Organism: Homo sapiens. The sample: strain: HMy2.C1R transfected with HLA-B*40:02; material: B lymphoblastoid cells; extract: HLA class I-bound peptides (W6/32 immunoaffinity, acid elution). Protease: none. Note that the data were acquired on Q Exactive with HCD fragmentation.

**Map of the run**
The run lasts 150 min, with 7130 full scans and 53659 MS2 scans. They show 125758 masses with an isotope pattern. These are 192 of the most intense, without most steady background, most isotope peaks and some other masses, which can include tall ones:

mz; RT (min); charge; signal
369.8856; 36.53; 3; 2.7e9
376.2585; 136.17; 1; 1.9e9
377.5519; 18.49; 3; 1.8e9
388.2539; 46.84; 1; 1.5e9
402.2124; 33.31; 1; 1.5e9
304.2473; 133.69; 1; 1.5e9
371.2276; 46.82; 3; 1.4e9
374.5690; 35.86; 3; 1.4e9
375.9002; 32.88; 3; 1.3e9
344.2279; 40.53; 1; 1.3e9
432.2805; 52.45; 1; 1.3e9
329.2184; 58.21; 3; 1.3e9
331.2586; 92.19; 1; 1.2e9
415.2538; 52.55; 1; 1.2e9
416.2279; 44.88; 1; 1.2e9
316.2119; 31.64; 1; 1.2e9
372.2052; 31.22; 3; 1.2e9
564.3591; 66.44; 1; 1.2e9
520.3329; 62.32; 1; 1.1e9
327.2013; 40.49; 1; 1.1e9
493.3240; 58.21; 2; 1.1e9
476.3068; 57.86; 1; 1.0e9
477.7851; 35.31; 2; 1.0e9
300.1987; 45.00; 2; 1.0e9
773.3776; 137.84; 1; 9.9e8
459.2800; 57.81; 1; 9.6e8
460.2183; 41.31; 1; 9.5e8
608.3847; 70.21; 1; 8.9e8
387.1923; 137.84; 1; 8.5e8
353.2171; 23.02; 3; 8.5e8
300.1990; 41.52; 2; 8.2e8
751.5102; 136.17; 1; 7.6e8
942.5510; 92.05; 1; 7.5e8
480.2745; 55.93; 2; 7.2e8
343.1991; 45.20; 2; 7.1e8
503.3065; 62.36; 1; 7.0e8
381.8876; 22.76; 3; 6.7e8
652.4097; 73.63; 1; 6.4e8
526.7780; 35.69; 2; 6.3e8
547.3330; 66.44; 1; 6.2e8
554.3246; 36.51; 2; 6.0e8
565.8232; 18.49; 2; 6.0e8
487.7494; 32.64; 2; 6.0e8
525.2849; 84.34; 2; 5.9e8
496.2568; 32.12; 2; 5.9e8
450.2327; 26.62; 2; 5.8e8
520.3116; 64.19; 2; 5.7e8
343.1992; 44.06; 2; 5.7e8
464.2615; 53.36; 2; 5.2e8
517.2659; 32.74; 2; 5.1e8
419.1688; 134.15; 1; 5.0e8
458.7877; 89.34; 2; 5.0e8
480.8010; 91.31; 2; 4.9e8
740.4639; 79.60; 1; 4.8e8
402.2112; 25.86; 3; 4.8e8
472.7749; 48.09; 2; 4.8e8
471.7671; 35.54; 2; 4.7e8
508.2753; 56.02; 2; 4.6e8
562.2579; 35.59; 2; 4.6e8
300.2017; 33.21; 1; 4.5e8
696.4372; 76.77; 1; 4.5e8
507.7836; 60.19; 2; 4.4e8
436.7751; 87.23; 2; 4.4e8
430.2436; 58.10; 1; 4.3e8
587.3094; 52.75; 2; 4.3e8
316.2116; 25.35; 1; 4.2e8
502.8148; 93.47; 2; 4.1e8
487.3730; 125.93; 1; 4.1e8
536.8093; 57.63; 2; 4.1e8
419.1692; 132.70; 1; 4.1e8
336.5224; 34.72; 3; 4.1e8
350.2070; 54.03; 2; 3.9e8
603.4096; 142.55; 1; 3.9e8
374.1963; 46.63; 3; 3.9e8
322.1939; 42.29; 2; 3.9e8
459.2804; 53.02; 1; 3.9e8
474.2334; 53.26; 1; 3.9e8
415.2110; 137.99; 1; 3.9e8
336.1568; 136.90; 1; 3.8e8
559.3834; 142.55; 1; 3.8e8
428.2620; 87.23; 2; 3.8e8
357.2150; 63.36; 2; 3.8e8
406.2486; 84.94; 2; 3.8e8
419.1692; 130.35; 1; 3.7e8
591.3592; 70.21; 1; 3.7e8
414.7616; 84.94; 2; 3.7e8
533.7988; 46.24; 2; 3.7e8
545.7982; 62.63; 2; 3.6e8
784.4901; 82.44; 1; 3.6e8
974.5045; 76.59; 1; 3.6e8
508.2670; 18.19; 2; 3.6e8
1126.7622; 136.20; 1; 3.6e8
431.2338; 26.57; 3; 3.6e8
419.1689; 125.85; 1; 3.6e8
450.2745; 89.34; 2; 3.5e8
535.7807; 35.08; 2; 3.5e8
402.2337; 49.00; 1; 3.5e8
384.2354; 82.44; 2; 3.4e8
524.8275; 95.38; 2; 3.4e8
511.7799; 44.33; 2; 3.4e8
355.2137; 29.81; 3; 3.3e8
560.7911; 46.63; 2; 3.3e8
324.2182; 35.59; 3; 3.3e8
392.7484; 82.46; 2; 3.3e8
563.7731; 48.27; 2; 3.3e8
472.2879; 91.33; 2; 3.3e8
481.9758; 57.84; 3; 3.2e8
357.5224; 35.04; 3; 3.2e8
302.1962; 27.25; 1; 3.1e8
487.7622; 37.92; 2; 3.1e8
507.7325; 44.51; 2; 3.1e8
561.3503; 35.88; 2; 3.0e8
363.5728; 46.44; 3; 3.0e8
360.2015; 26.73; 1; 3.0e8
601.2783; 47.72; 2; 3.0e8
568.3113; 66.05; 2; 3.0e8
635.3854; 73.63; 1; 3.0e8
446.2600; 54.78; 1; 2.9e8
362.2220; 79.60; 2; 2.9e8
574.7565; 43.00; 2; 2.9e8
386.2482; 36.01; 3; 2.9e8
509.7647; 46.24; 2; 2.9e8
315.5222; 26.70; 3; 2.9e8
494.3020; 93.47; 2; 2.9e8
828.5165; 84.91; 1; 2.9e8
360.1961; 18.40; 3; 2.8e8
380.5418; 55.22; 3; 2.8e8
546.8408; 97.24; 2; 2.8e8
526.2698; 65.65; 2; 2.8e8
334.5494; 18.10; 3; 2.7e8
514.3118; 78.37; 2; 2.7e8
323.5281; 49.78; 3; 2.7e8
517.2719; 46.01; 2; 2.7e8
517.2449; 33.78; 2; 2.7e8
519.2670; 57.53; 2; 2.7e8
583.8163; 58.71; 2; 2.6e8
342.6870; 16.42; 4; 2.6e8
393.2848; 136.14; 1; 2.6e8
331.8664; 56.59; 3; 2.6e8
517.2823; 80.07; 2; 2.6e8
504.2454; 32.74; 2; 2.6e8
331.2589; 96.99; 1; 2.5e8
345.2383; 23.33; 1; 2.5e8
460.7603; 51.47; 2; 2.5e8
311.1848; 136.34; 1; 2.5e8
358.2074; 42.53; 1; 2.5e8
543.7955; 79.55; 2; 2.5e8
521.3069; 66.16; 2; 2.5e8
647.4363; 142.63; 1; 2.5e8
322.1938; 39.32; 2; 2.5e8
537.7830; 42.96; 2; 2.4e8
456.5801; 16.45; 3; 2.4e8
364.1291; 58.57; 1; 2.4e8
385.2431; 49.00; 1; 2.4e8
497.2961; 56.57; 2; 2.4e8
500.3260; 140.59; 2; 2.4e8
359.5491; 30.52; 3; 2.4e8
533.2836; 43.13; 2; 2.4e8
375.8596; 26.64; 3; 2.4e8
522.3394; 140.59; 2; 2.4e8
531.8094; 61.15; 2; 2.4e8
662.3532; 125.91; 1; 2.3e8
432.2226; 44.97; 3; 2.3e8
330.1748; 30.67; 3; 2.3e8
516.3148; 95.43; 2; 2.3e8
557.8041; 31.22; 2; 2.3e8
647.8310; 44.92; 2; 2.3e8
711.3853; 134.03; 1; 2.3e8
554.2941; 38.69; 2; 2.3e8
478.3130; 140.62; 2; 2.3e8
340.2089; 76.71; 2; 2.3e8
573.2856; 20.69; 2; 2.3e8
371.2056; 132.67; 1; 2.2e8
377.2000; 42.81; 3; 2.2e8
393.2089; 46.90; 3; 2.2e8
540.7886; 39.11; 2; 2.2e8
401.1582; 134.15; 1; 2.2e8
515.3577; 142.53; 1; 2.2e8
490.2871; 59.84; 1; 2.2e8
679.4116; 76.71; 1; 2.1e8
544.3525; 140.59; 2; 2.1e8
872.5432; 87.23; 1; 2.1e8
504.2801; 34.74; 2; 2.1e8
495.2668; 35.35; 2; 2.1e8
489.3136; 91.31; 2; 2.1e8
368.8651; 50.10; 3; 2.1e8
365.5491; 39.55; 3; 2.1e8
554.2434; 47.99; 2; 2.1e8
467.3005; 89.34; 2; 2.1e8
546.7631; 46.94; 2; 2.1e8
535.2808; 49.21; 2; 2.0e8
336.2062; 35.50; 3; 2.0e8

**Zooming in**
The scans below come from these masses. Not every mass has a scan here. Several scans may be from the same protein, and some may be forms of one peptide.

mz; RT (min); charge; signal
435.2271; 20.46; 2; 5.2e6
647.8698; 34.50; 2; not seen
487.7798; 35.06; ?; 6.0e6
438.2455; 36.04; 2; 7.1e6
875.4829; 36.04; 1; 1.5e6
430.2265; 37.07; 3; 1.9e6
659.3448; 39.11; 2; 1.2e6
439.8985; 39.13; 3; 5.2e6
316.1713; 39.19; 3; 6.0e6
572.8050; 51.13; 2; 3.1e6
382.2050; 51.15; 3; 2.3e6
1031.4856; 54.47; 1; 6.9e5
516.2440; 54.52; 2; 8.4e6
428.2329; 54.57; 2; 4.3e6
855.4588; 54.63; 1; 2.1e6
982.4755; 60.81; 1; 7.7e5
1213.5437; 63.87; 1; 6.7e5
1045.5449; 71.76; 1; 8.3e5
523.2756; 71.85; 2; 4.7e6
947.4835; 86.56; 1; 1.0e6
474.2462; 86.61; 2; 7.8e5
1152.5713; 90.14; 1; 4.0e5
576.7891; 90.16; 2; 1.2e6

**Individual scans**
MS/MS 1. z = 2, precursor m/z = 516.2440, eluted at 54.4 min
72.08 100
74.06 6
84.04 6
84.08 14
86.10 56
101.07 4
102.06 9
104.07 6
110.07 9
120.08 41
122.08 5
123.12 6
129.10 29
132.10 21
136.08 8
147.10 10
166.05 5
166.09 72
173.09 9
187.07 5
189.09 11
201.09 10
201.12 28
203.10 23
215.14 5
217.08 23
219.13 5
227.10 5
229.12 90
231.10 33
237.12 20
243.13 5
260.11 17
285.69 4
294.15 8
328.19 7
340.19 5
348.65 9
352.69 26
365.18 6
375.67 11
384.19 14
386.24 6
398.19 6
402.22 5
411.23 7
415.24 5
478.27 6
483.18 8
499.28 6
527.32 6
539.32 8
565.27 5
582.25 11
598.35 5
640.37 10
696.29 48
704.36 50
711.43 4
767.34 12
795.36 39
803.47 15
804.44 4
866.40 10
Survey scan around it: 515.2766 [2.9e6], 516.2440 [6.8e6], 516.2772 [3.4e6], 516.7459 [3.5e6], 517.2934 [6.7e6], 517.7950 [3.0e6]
Fragment assignments: 166.09 -> y1, 237.12 -> y2, 231.10 -> b2, 483.18 -> b4, 582.25 -> b5, 696.29 -> b6, 348.65 -> b6(2+), 795.36 -> b7, 398.19 -> b7(2+), 866.40 -> b8, 74.06 -> a1, 203.10 -> a2, 72.08 -> imm V, 84.04 -> imm E-H2O, 102.06 -> imm E, 110.07 -> imm H, 120.08 -> imm F
Matches:
#1 TEHDVNVAF (confident, 99%)
From: Gamma-tubulin complex component 4 (TUBGCP4, Q9UGJ1)

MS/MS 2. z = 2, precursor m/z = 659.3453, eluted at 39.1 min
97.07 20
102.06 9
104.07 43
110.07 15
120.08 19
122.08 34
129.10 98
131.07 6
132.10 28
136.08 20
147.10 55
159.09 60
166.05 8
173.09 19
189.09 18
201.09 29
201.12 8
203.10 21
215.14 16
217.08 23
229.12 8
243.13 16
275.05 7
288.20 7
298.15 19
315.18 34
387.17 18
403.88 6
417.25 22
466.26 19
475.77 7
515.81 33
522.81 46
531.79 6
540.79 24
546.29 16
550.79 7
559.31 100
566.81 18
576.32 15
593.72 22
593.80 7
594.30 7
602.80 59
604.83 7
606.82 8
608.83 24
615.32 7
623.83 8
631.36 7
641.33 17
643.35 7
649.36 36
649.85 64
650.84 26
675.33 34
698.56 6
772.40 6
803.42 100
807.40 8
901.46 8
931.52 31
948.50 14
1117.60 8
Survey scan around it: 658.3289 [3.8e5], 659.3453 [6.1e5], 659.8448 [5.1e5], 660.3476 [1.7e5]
Fragment assignments: 132.10 -> y1, 288.20 -> y2, 417.25 -> y3, 546.29 -> y4, 675.33 -> y5, 803.42 -> y6, 931.52 -> y7, 466.26 -> y7(2+), 1117.60 -> y8, 559.31 -> y8(2+), 623.83 -> y9(2+), 201.09 -> b2, 387.17 -> b3, 643.35 -> b5, 772.40 -> b6, 593.80 -> b9(2+), 550.79 -> y8-NH3(2+), 173.09 -> a2, 102.06 -> imm E, 159.09 -> imm W, 594.30 -> b9(2+) iso1
Matches:
#1 AEWKKEEERL (confident, 99%)
From: DDRGK domain-containing protein 1 (DDRGK1, Q96HY6)

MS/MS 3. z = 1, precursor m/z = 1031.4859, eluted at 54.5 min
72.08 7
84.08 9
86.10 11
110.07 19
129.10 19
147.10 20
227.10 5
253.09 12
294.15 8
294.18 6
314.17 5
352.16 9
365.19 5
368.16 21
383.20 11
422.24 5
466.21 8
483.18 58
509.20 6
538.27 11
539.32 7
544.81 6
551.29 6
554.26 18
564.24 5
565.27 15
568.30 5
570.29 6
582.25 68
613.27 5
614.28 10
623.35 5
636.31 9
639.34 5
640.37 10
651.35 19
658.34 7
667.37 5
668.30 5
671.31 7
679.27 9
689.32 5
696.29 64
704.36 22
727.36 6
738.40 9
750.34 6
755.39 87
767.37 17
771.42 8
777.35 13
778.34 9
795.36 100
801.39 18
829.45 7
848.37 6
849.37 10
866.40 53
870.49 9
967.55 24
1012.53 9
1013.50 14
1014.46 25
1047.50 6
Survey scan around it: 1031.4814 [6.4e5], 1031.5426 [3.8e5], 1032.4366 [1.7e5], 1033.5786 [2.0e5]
The same neutral mass as scan 1, in a different charge state and at about the same time. Recurring here: scan 1's b4, b5, b6, b7 and b8.
Fragment assignments: 801.39 -> y7, 368.16 -> b3, 483.18 -> b4, 582.25 -> b5, 696.29 -> b6, 795.36 -> b7, 866.40 -> b8, 564.24 -> b5-H2O, 679.27 -> b6-NH3, 777.35 -> b7-H2O, 778.34 -> b7-NH3, 849.37 -> b8-NH3, 554.26 -> a5, 668.30 -> a6, 767.37 -> a7, 1014.46 -> prec-NH3, 253.09 -> internal-HD, 352.16 -> internal-HDV, 466.21 -> internal-HDVN, 72.08 -> imm V, 110.07 -> imm H
Matches:
#1 TEHDVNVAF (fairly confident, 90%)
From: Gamma-tubulin complex component 4 (TUBGCP4, Q9UGJ1)

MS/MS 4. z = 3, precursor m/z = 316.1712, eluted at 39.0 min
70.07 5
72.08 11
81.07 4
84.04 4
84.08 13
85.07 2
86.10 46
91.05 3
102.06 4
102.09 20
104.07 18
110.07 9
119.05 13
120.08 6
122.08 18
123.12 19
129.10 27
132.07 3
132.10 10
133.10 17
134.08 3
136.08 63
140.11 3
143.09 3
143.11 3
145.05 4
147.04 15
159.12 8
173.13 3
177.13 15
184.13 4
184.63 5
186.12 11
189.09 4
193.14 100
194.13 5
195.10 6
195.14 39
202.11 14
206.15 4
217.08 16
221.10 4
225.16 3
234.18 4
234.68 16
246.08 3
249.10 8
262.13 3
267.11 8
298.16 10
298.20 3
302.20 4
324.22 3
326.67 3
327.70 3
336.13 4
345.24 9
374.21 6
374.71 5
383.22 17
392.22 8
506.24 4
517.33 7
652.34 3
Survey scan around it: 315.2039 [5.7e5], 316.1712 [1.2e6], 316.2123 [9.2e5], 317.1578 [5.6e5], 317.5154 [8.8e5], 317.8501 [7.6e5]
Fragment assignments: 132.10 -> y1, 517.33 -> y5, 327.70 -> y6(2+), 392.22 -> y7(2+), 383.22 -> y7-H2O(2+), 84.04 -> imm E-H2O, 84.08 -> imm K-NH3, 86.10 -> imm L/I, 102.06 -> imm E, 110.07 -> imm H, 136.08 -> imm Y
Matches:
#1 YEHSLGKL (fairly confident, 95%)
From: Perilipin-3 (PLIN3, O60664)

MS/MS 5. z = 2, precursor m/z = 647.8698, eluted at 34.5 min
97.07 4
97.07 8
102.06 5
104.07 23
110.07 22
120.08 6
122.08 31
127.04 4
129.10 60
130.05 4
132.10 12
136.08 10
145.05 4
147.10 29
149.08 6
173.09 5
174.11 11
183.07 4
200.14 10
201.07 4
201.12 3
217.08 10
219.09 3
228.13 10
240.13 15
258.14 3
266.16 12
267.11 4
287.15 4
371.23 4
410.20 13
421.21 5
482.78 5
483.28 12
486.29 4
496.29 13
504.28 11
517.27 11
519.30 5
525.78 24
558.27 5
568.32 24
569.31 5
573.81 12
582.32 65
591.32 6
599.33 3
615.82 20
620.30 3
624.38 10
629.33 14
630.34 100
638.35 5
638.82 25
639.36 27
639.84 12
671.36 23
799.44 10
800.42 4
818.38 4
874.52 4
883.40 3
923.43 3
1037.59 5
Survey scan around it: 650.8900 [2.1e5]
Fragment assignments: 132.10 -> y1, 496.29 -> y4, 624.38 -> y5, 874.52 -> y7, 1037.59 -> y8, 519.30 -> y8(2+), 258.14 -> b2, 421.21 -> b3, 558.27 -> b4, 671.36 -> b5, 799.44 -> b6, 525.78 -> b8(2+), 582.32 -> b9(2+), 240.13 -> b2-H2O, 517.27 -> b8-NH3(2+), 573.81 -> b9-NH3(2+), 639.36 -> prec-NH3(2+), 102.06 -> imm E, 110.07 -> imm H, 136.08 -> imm Y
Matches:
#1 KEYHIKHNIL (confident, 99%)
From: Histone acetyltransferase KAT2A (KAT2A, Q92830)

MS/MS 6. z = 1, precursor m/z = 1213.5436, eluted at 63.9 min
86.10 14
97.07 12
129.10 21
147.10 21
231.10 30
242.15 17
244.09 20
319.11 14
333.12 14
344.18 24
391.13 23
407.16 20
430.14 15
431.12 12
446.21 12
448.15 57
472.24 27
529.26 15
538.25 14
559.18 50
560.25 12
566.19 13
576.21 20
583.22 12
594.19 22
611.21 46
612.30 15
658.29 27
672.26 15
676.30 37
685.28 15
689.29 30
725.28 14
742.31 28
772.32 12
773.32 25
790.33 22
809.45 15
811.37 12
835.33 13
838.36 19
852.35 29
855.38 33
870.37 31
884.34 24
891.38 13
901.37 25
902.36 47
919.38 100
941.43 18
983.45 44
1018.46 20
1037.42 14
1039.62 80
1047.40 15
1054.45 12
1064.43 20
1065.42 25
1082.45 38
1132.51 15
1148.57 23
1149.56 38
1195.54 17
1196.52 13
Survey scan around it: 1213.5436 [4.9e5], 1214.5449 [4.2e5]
Fragment assignments: 538.25 -> y4, 685.28 -> y5, 742.31 -> y6, 870.37 -> y7, 983.45 -> y8, 231.10 -> b2, 344.18 -> b3, 472.24 -> b4, 529.26 -> b5, 676.30 -> b6, 919.38 -> b8, 1082.45 -> b9, 725.28 -> y6-NH3, 852.35 -> y7-H2O, 612.30 -> b6-CH4SO, 658.29 -> b6-H2O, 772.32 -> b7-H2O, 773.32 -> b7-NH3, 855.38 -> b8-CH4SO, 901.37 -> b8-H2O, 902.36 -> b8-NH3, 1064.43 -> b9-H2O, 1065.42 -> b9-NH3, 1054.45 -> a9, 1196.52 -> prec-NH3, 242.15 -> internal-LQ, 244.09 -> internal-NE, 319.11 -> internal-GM[Oxidation]N, 333.12 -> internal-QGM[Oxidation], 391.13 -> internal-M[Oxidation]NE, 407.16 -> internal-NEY, 446.21 -> internal-LQGM[Oxidation], 448.15 -> internal-GM[Oxidation]NE, 86.10 -> imm L/I
Matches:
#1 TELQGM[Oxidation]NEYL (confident, 99%)
From: Chromodomain-helicase-DNA-binding protein 4 (CHD4, Q14839)

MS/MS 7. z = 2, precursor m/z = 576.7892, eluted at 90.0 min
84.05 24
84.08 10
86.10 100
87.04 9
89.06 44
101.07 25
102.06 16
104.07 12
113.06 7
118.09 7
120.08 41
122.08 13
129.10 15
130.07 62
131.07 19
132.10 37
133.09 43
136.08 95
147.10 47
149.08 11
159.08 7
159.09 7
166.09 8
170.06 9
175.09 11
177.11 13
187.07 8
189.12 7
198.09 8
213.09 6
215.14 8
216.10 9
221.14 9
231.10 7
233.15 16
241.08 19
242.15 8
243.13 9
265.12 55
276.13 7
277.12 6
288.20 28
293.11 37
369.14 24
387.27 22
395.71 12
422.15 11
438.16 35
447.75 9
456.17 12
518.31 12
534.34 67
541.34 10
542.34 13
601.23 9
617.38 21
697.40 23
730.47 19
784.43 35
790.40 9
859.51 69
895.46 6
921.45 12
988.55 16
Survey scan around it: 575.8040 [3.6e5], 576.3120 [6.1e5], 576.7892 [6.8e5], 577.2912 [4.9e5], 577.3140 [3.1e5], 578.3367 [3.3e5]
Fragment assignments: 132.10 -> y1, 288.20 -> y2, 387.27 -> y3, 534.34 -> y4, 697.40 -> y5, 784.43 -> y6, 241.08 -> b2, 369.14 -> b3, 456.17 -> b4, 895.46 -> y7-NH3, 447.75 -> y7-H2O(2+), 438.16 -> b4-H2O, 601.23 -> b5-H2O, 84.05 -> a1, 213.09 -> a2, 198.09 -> internal-QS-H2O, 216.10 -> internal-QS, 86.10 -> imm L/I, 101.07 -> imm Q, 102.06 -> imm E, 120.08 -> imm F, 136.08 -> imm Y
Matches:
#1 [Gln->pyro-Glu]-QEQSYFVRL (confident, 99%)
From: Perilipin-3 (PLIN3, O60664)

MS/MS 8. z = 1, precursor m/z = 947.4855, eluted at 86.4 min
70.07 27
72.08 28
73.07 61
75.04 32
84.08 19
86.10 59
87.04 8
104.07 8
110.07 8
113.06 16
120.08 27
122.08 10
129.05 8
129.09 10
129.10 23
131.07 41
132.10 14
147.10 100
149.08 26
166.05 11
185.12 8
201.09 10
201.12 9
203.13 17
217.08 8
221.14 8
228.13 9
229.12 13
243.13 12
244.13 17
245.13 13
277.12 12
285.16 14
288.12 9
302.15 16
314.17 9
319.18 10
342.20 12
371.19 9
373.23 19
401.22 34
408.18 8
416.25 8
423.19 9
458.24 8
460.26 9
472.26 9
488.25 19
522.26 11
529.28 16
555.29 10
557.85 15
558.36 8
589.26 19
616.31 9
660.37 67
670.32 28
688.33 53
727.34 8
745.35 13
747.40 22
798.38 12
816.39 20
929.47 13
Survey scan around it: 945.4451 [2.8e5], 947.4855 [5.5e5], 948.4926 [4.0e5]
Fragment assignments: 132.10 -> y1, 416.25 -> y5, 660.37 -> y7, 747.40 -> y8, 201.09 -> b2, 288.12 -> b3, 589.26 -> b6, 688.33 -> b7, 745.35 -> b8, 816.39 -> b9, 670.32 -> b7-H2O, 727.34 -> b8-H2O, 798.38 -> b9-H2O, 929.47 -> prec-H2O, 228.13 -> internal-VGA, 285.16 -> internal-GVGA, 302.15 -> internal-PFG, 401.22 -> internal-PFGV, 458.24 -> internal-PFGVG, 529.28 -> internal-PFGVGA, 70.07 -> imm P, 72.08 -> imm V, 86.10 -> imm L/I, 120.08 -> imm F
Matches:
#1 AESPFGVGAL (confident, 99%)
From: Armadillo repeat-containing protein 5 (ARMC5, Q96C12)

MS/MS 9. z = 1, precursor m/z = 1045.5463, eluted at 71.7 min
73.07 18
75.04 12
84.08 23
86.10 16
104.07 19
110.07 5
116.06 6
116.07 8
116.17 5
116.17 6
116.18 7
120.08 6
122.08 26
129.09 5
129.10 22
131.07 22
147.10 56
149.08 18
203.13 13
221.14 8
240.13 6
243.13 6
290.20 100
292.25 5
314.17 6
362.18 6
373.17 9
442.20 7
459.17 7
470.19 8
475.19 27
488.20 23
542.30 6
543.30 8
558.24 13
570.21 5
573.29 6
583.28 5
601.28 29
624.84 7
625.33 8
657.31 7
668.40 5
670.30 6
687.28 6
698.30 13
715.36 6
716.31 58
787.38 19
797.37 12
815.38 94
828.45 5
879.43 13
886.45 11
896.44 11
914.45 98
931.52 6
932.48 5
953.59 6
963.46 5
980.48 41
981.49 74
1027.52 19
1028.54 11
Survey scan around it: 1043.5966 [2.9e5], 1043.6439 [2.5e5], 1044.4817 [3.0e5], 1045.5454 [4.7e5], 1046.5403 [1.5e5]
Fragment assignments: 373.17 -> b3, 488.20 -> b4, 601.28 -> b5, 716.31 -> b6, 815.38 -> b7, 914.45 -> b8, 470.19 -> b4-H2O, 583.28 -> b5-H2O, 698.30 -> b6-H2O, 797.37 -> b7-H2O, 573.29 -> a5, 787.38 -> a7, 886.45 -> a8, 1027.52 -> prec-H2O, 314.17 -> internal-DVV, 459.17 -> internal-DDLD, 84.08 -> imm K-NH3, 86.10 -> imm L/I
Matches:
#1 KEDDLDVVL (confident, 99%)
From: Eukaryotic translation initiation factor 4E transporter (EIF4ENIF1, Q9NRA8)

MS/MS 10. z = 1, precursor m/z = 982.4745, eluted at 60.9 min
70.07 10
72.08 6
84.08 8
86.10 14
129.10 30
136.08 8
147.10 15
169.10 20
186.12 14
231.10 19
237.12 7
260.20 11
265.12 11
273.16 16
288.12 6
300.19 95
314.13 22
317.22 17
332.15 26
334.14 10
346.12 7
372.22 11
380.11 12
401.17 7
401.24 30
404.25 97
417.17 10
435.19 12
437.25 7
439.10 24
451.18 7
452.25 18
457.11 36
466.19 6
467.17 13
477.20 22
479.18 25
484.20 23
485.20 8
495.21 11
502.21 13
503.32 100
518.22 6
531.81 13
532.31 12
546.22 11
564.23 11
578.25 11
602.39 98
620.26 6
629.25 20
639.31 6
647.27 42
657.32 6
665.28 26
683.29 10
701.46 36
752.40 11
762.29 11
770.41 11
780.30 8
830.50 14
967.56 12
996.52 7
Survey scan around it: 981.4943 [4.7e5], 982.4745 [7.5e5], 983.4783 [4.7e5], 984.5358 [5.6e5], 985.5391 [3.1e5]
Fragment assignments: 300.19 -> y3, 401.24 -> y4, 231.10 -> b2, 332.15 -> b3, 495.21 -> b4, 683.29 -> b6, 477.20 -> b4-H2O, 564.23 -> b5-H2O, 665.28 -> b6-H2O, 70.07 -> imm P, 86.10 -> imm L/I, 136.08 -> imm Y
Matches:
#1 TETYSTPAL (confident, 99%)
From: Mothers against decapentaplegic homolog 4 (SMAD4, Q13485)

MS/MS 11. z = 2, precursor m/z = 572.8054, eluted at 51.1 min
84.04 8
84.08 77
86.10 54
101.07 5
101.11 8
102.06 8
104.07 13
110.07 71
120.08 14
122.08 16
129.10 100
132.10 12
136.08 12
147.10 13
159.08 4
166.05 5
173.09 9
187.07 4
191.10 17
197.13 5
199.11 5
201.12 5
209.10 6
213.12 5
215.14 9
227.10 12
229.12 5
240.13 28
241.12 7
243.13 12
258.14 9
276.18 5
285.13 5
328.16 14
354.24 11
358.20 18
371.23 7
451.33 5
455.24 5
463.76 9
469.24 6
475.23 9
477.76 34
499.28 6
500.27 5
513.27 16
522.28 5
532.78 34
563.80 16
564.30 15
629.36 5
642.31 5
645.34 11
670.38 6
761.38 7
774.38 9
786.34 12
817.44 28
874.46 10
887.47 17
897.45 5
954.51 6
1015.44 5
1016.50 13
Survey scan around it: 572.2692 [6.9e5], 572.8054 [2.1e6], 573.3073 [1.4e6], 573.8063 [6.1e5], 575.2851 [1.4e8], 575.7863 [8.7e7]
Fragment assignments: 191.10 -> y2, 328.16 -> y3, 475.23 -> y4, 645.34 -> y6, 774.38 -> y7, 887.47 -> y8, 1016.50 -> y9, 258.14 -> b2, 371.23 -> b3, 500.27 -> b4, 670.38 -> b6, 817.44 -> b7, 954.51 -> b8, 477.76 -> b8(2+), 513.27 -> b9(2+), 102.06 -> y1-H2O, 173.09 -> y2-H2O, 240.13 -> b2-H2O, 241.12 -> b2-NH3, 469.24 -> b8-NH3(2+), 101.11 -> a1, 563.80 -> prec-H2O(2+), 564.30 -> prec-NH3(2+), 159.08 -> internal-EG-CO, 187.07 -> internal-EG, 209.10 -> internal-HA, 215.14 -> internal-EI-CO, 243.13 -> internal-EI, 285.13 -> internal-FH, 84.04 -> imm E-H2O, 84.08 -> imm K-NH3, 86.10 -> imm L/I, 110.07 -> imm H, 120.08 -> imm F
Matches:
#1 KEIEGIFHAT (confident, 99%)
From: Monocarboxylate transporter 1 (SLC16A1, P53985)

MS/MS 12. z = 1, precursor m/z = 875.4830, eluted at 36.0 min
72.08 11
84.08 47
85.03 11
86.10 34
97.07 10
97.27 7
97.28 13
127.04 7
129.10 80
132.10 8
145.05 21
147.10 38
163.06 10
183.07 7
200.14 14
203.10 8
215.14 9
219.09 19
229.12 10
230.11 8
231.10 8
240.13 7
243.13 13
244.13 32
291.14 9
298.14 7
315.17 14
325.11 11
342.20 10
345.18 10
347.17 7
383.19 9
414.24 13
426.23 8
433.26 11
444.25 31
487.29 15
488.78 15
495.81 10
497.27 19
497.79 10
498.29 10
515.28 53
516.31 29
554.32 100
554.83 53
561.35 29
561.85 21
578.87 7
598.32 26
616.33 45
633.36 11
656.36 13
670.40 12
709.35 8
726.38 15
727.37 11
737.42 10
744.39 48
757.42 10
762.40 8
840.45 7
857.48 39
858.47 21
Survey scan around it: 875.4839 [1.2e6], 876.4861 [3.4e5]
Fragment assignments: 132.10 -> y1, 244.13 -> b2, 345.18 -> b3, 444.25 -> b4, 515.28 -> b5, 616.33 -> b6, 744.39 -> b7, 414.24 -> y4-H2O, 426.23 -> b4-H2O, 497.27 -> b5-H2O, 598.32 -> b6-H2O, 726.38 -> b7-H2O, 727.37 -> b7-NH3, 487.29 -> a5, 857.48 -> prec-H2O, 72.08 -> imm V, 84.08 -> imm K-NH3, 86.10 -> imm L/I
Matches:
#1 KDTVATQL (confident, 99%)
From: Perilipin-3 (PLIN3, O60664)

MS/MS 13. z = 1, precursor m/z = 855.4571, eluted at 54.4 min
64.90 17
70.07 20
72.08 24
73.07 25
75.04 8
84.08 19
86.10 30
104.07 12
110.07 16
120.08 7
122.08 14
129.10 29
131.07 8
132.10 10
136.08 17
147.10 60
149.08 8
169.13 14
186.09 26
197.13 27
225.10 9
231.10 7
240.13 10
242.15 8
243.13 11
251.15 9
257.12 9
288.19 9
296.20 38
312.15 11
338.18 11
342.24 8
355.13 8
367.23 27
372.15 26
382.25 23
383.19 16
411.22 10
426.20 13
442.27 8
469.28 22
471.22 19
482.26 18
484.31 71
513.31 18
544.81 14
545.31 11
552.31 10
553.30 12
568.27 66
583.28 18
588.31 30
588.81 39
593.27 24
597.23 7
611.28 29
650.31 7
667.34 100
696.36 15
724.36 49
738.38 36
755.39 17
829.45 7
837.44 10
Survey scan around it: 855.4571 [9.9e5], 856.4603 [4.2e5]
Fragment assignments: 288.19 -> y3, 484.31 -> y5, 186.09 -> b2, 257.12 -> b3, 372.15 -> b4, 568.27 -> b6, 667.34 -> b7, 738.38 -> b8, 355.13 -> b4-NH3, 650.31 -> b7-NH3, 837.44 -> prec-H2O, 296.20 -> internal-PVV, 312.15 -> internal-DPV, 367.23 -> internal-PVVA, 383.19 -> internal-ADPV, 411.22 -> internal-DPVV, 70.07 -> imm P, 72.08 -> imm V
Matches:
#1 GQADPVVAV (confident, 98%)
From: Huntingtin (HTT, P42858)

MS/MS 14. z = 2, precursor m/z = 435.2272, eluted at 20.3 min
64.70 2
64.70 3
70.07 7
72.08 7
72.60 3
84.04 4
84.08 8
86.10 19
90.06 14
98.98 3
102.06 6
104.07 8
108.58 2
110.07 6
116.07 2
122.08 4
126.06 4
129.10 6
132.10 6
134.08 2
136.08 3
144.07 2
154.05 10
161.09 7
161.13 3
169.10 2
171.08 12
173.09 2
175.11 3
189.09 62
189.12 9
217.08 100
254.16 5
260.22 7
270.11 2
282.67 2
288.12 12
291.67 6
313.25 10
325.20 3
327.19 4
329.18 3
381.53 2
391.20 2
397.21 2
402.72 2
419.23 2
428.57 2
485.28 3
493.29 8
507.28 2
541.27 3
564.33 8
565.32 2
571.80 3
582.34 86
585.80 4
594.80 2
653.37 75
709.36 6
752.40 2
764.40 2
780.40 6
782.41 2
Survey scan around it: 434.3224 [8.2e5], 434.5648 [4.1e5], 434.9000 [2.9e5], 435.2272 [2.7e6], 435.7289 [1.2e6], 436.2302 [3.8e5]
Fragment assignments: 90.06 -> y1, 161.09 -> y2, 329.18 -> y4, 485.28 -> y5, 582.34 -> y6, 291.67 -> y6(2+), 653.37 -> y7, 327.19 -> y7(2+), 782.41 -> y8, 217.08 -> b2, 288.12 -> b3, 541.27 -> b5, 709.36 -> b7, 780.40 -> b8, 764.40 -> y8-H2O, 270.11 -> b3-H2O, 189.09 -> a2, 752.40 -> a8, 169.10 -> internal-AP, 254.16 -> internal-PR, 325.20 -> internal-APR, 493.29 -> internal-PRPAA, 70.07 -> imm P, 84.04 -> imm E-H2O, 102.06 -> imm E
Matches:
#1 SEAPRPAAA (confident, 99%)
From: DNA-directed RNA polymerase I subunit RPA43 (POLR1F, Q3B726)

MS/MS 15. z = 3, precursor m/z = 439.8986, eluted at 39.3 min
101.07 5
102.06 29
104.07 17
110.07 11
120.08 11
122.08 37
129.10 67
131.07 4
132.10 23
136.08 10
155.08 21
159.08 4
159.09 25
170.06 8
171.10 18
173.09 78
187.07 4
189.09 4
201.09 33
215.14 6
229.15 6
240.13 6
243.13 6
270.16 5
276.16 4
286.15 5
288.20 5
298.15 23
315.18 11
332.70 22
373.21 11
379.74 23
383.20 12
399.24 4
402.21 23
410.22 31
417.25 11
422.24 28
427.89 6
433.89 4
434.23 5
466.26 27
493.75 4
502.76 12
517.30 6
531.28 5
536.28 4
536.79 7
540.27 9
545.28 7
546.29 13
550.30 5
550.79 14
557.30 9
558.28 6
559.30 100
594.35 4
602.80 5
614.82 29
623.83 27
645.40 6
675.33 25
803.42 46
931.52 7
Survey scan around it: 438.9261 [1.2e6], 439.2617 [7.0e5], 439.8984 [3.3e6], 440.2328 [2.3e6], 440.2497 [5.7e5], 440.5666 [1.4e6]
The same neutral mass as scan 2, in a different charge state and at about the same time. The peaks in common include that scan's y3, y4, y5, y6, y7, y7(2+), y8(2+) and y9(2+).
Fragment assignments: 132.10 -> y1, 288.20 -> y2, 417.25 -> y3, 546.29 -> y4, 675.33 -> y5, 803.42 -> y6, 931.52 -> y7, 466.26 -> y7(2+), 559.30 -> y8(2+), 373.21 -> y8(3+), 623.83 -> y9(2+), 201.09 -> b2, 399.24 -> y3-H2O, 550.30 -> y8-H2O(2+), 550.79 -> y8-NH3(2+), 614.82 -> y9-H2O(2+), 173.09 -> a2, 433.89 -> prec-H2O(3+), 434.23 -> prec-NH3(3+), 286.15 -> internal-ER, 315.18 -> internal-WK, 102.06 -> imm E, 159.09 -> imm W
Matches:
#1 AEWKKEEERL (confident, 99%)
From: DDRGK domain-containing protein 1 (DDRGK1, Q96HY6)

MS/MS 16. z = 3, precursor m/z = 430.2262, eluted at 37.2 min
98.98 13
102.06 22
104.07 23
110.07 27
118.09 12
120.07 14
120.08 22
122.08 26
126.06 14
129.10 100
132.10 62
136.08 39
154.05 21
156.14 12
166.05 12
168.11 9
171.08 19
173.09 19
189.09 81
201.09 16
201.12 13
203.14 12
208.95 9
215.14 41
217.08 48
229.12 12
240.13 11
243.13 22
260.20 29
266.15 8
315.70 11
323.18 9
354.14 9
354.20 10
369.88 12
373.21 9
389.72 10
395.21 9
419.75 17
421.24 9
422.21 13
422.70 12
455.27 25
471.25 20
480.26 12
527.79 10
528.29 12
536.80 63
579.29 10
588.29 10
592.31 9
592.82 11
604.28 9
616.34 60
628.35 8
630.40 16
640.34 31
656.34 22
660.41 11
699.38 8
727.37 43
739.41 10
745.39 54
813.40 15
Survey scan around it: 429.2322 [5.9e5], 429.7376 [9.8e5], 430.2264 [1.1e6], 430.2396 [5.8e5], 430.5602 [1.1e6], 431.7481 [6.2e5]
Fragment assignments: 132.10 -> y1, 260.20 -> y2, 419.75 -> y7(2+), 455.27 -> y8(2+), 536.80 -> y9(2+), 217.08 -> b2, 579.29 -> b10(2+), 527.79 -> y9-H2O(2+), 528.29 -> y9-NH3(2+), 592.31 -> y10-H2O(2+), 189.09 -> a2, 102.06 -> imm E, 110.07 -> imm H, 136.08 -> imm Y, 592.82 -> y10-H2O(2+) iso1
Matches:
#1 SEYAHRGLDKL (confident, 99%)
From: Perilipin-3 (PLIN3, O60664)

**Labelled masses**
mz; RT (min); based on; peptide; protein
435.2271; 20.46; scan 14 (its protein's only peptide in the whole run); SEAPRPAAA; POLR1F (rests on one peptide)
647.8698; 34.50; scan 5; KEYHIKHNIL; KAT2A
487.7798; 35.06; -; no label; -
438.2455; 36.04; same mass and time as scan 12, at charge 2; KDTVATQL; PLIN3
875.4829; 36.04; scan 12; KDTVATQL; PLIN3
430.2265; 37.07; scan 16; SEYAHRGLDKL; PLIN3
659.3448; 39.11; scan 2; AEWKKEEERL; DDRGK1
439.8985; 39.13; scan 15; AEWKKEEERL; DDRGK1
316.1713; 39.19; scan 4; YEHSLGKL; PLIN3
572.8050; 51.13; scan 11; KEIEGIFHAT; SLC16A1
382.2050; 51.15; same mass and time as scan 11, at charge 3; KEIEGIFHAT; SLC16A1
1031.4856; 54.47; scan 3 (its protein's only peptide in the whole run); TEHDVNVAF; TUBGCP4 (rests on one peptide)
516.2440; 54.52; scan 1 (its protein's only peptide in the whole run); TEHDVNVAF; TUBGCP4 (rests on one peptide)
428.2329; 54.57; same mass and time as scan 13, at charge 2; GQADPVVAV; HTT
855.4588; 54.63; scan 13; GQADPVVAV; HTT
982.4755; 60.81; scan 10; TETYSTPAL; SMAD4
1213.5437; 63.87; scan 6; TELQGM[Oxidation]NEYL; CHD4
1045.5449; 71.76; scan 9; KEDDLDVVL; EIF4ENIF1
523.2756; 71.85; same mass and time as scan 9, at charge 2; KEDDLDVVL; EIF4ENIF1
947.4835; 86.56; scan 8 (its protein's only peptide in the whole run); AESPFGVGAL; ARMC5 (rests on one peptide)
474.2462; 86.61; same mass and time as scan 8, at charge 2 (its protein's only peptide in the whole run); AESPFGVGAL; ARMC5 (rests on one peptide)
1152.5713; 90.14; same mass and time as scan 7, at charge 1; [Gln->pyro-Glu]-QEQSYFVRL; PLIN3
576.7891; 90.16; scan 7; [Gln->pyro-Glu]-QEQSYFVRL; PLIN3

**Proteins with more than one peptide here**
- Scans 4, 7, 12 and 16: 4 peptides of Perilipin-3 (PLIN3, O60664). These scans cover residues 93-103, 140-147, 231-239 and 251-258 of its 434 residues.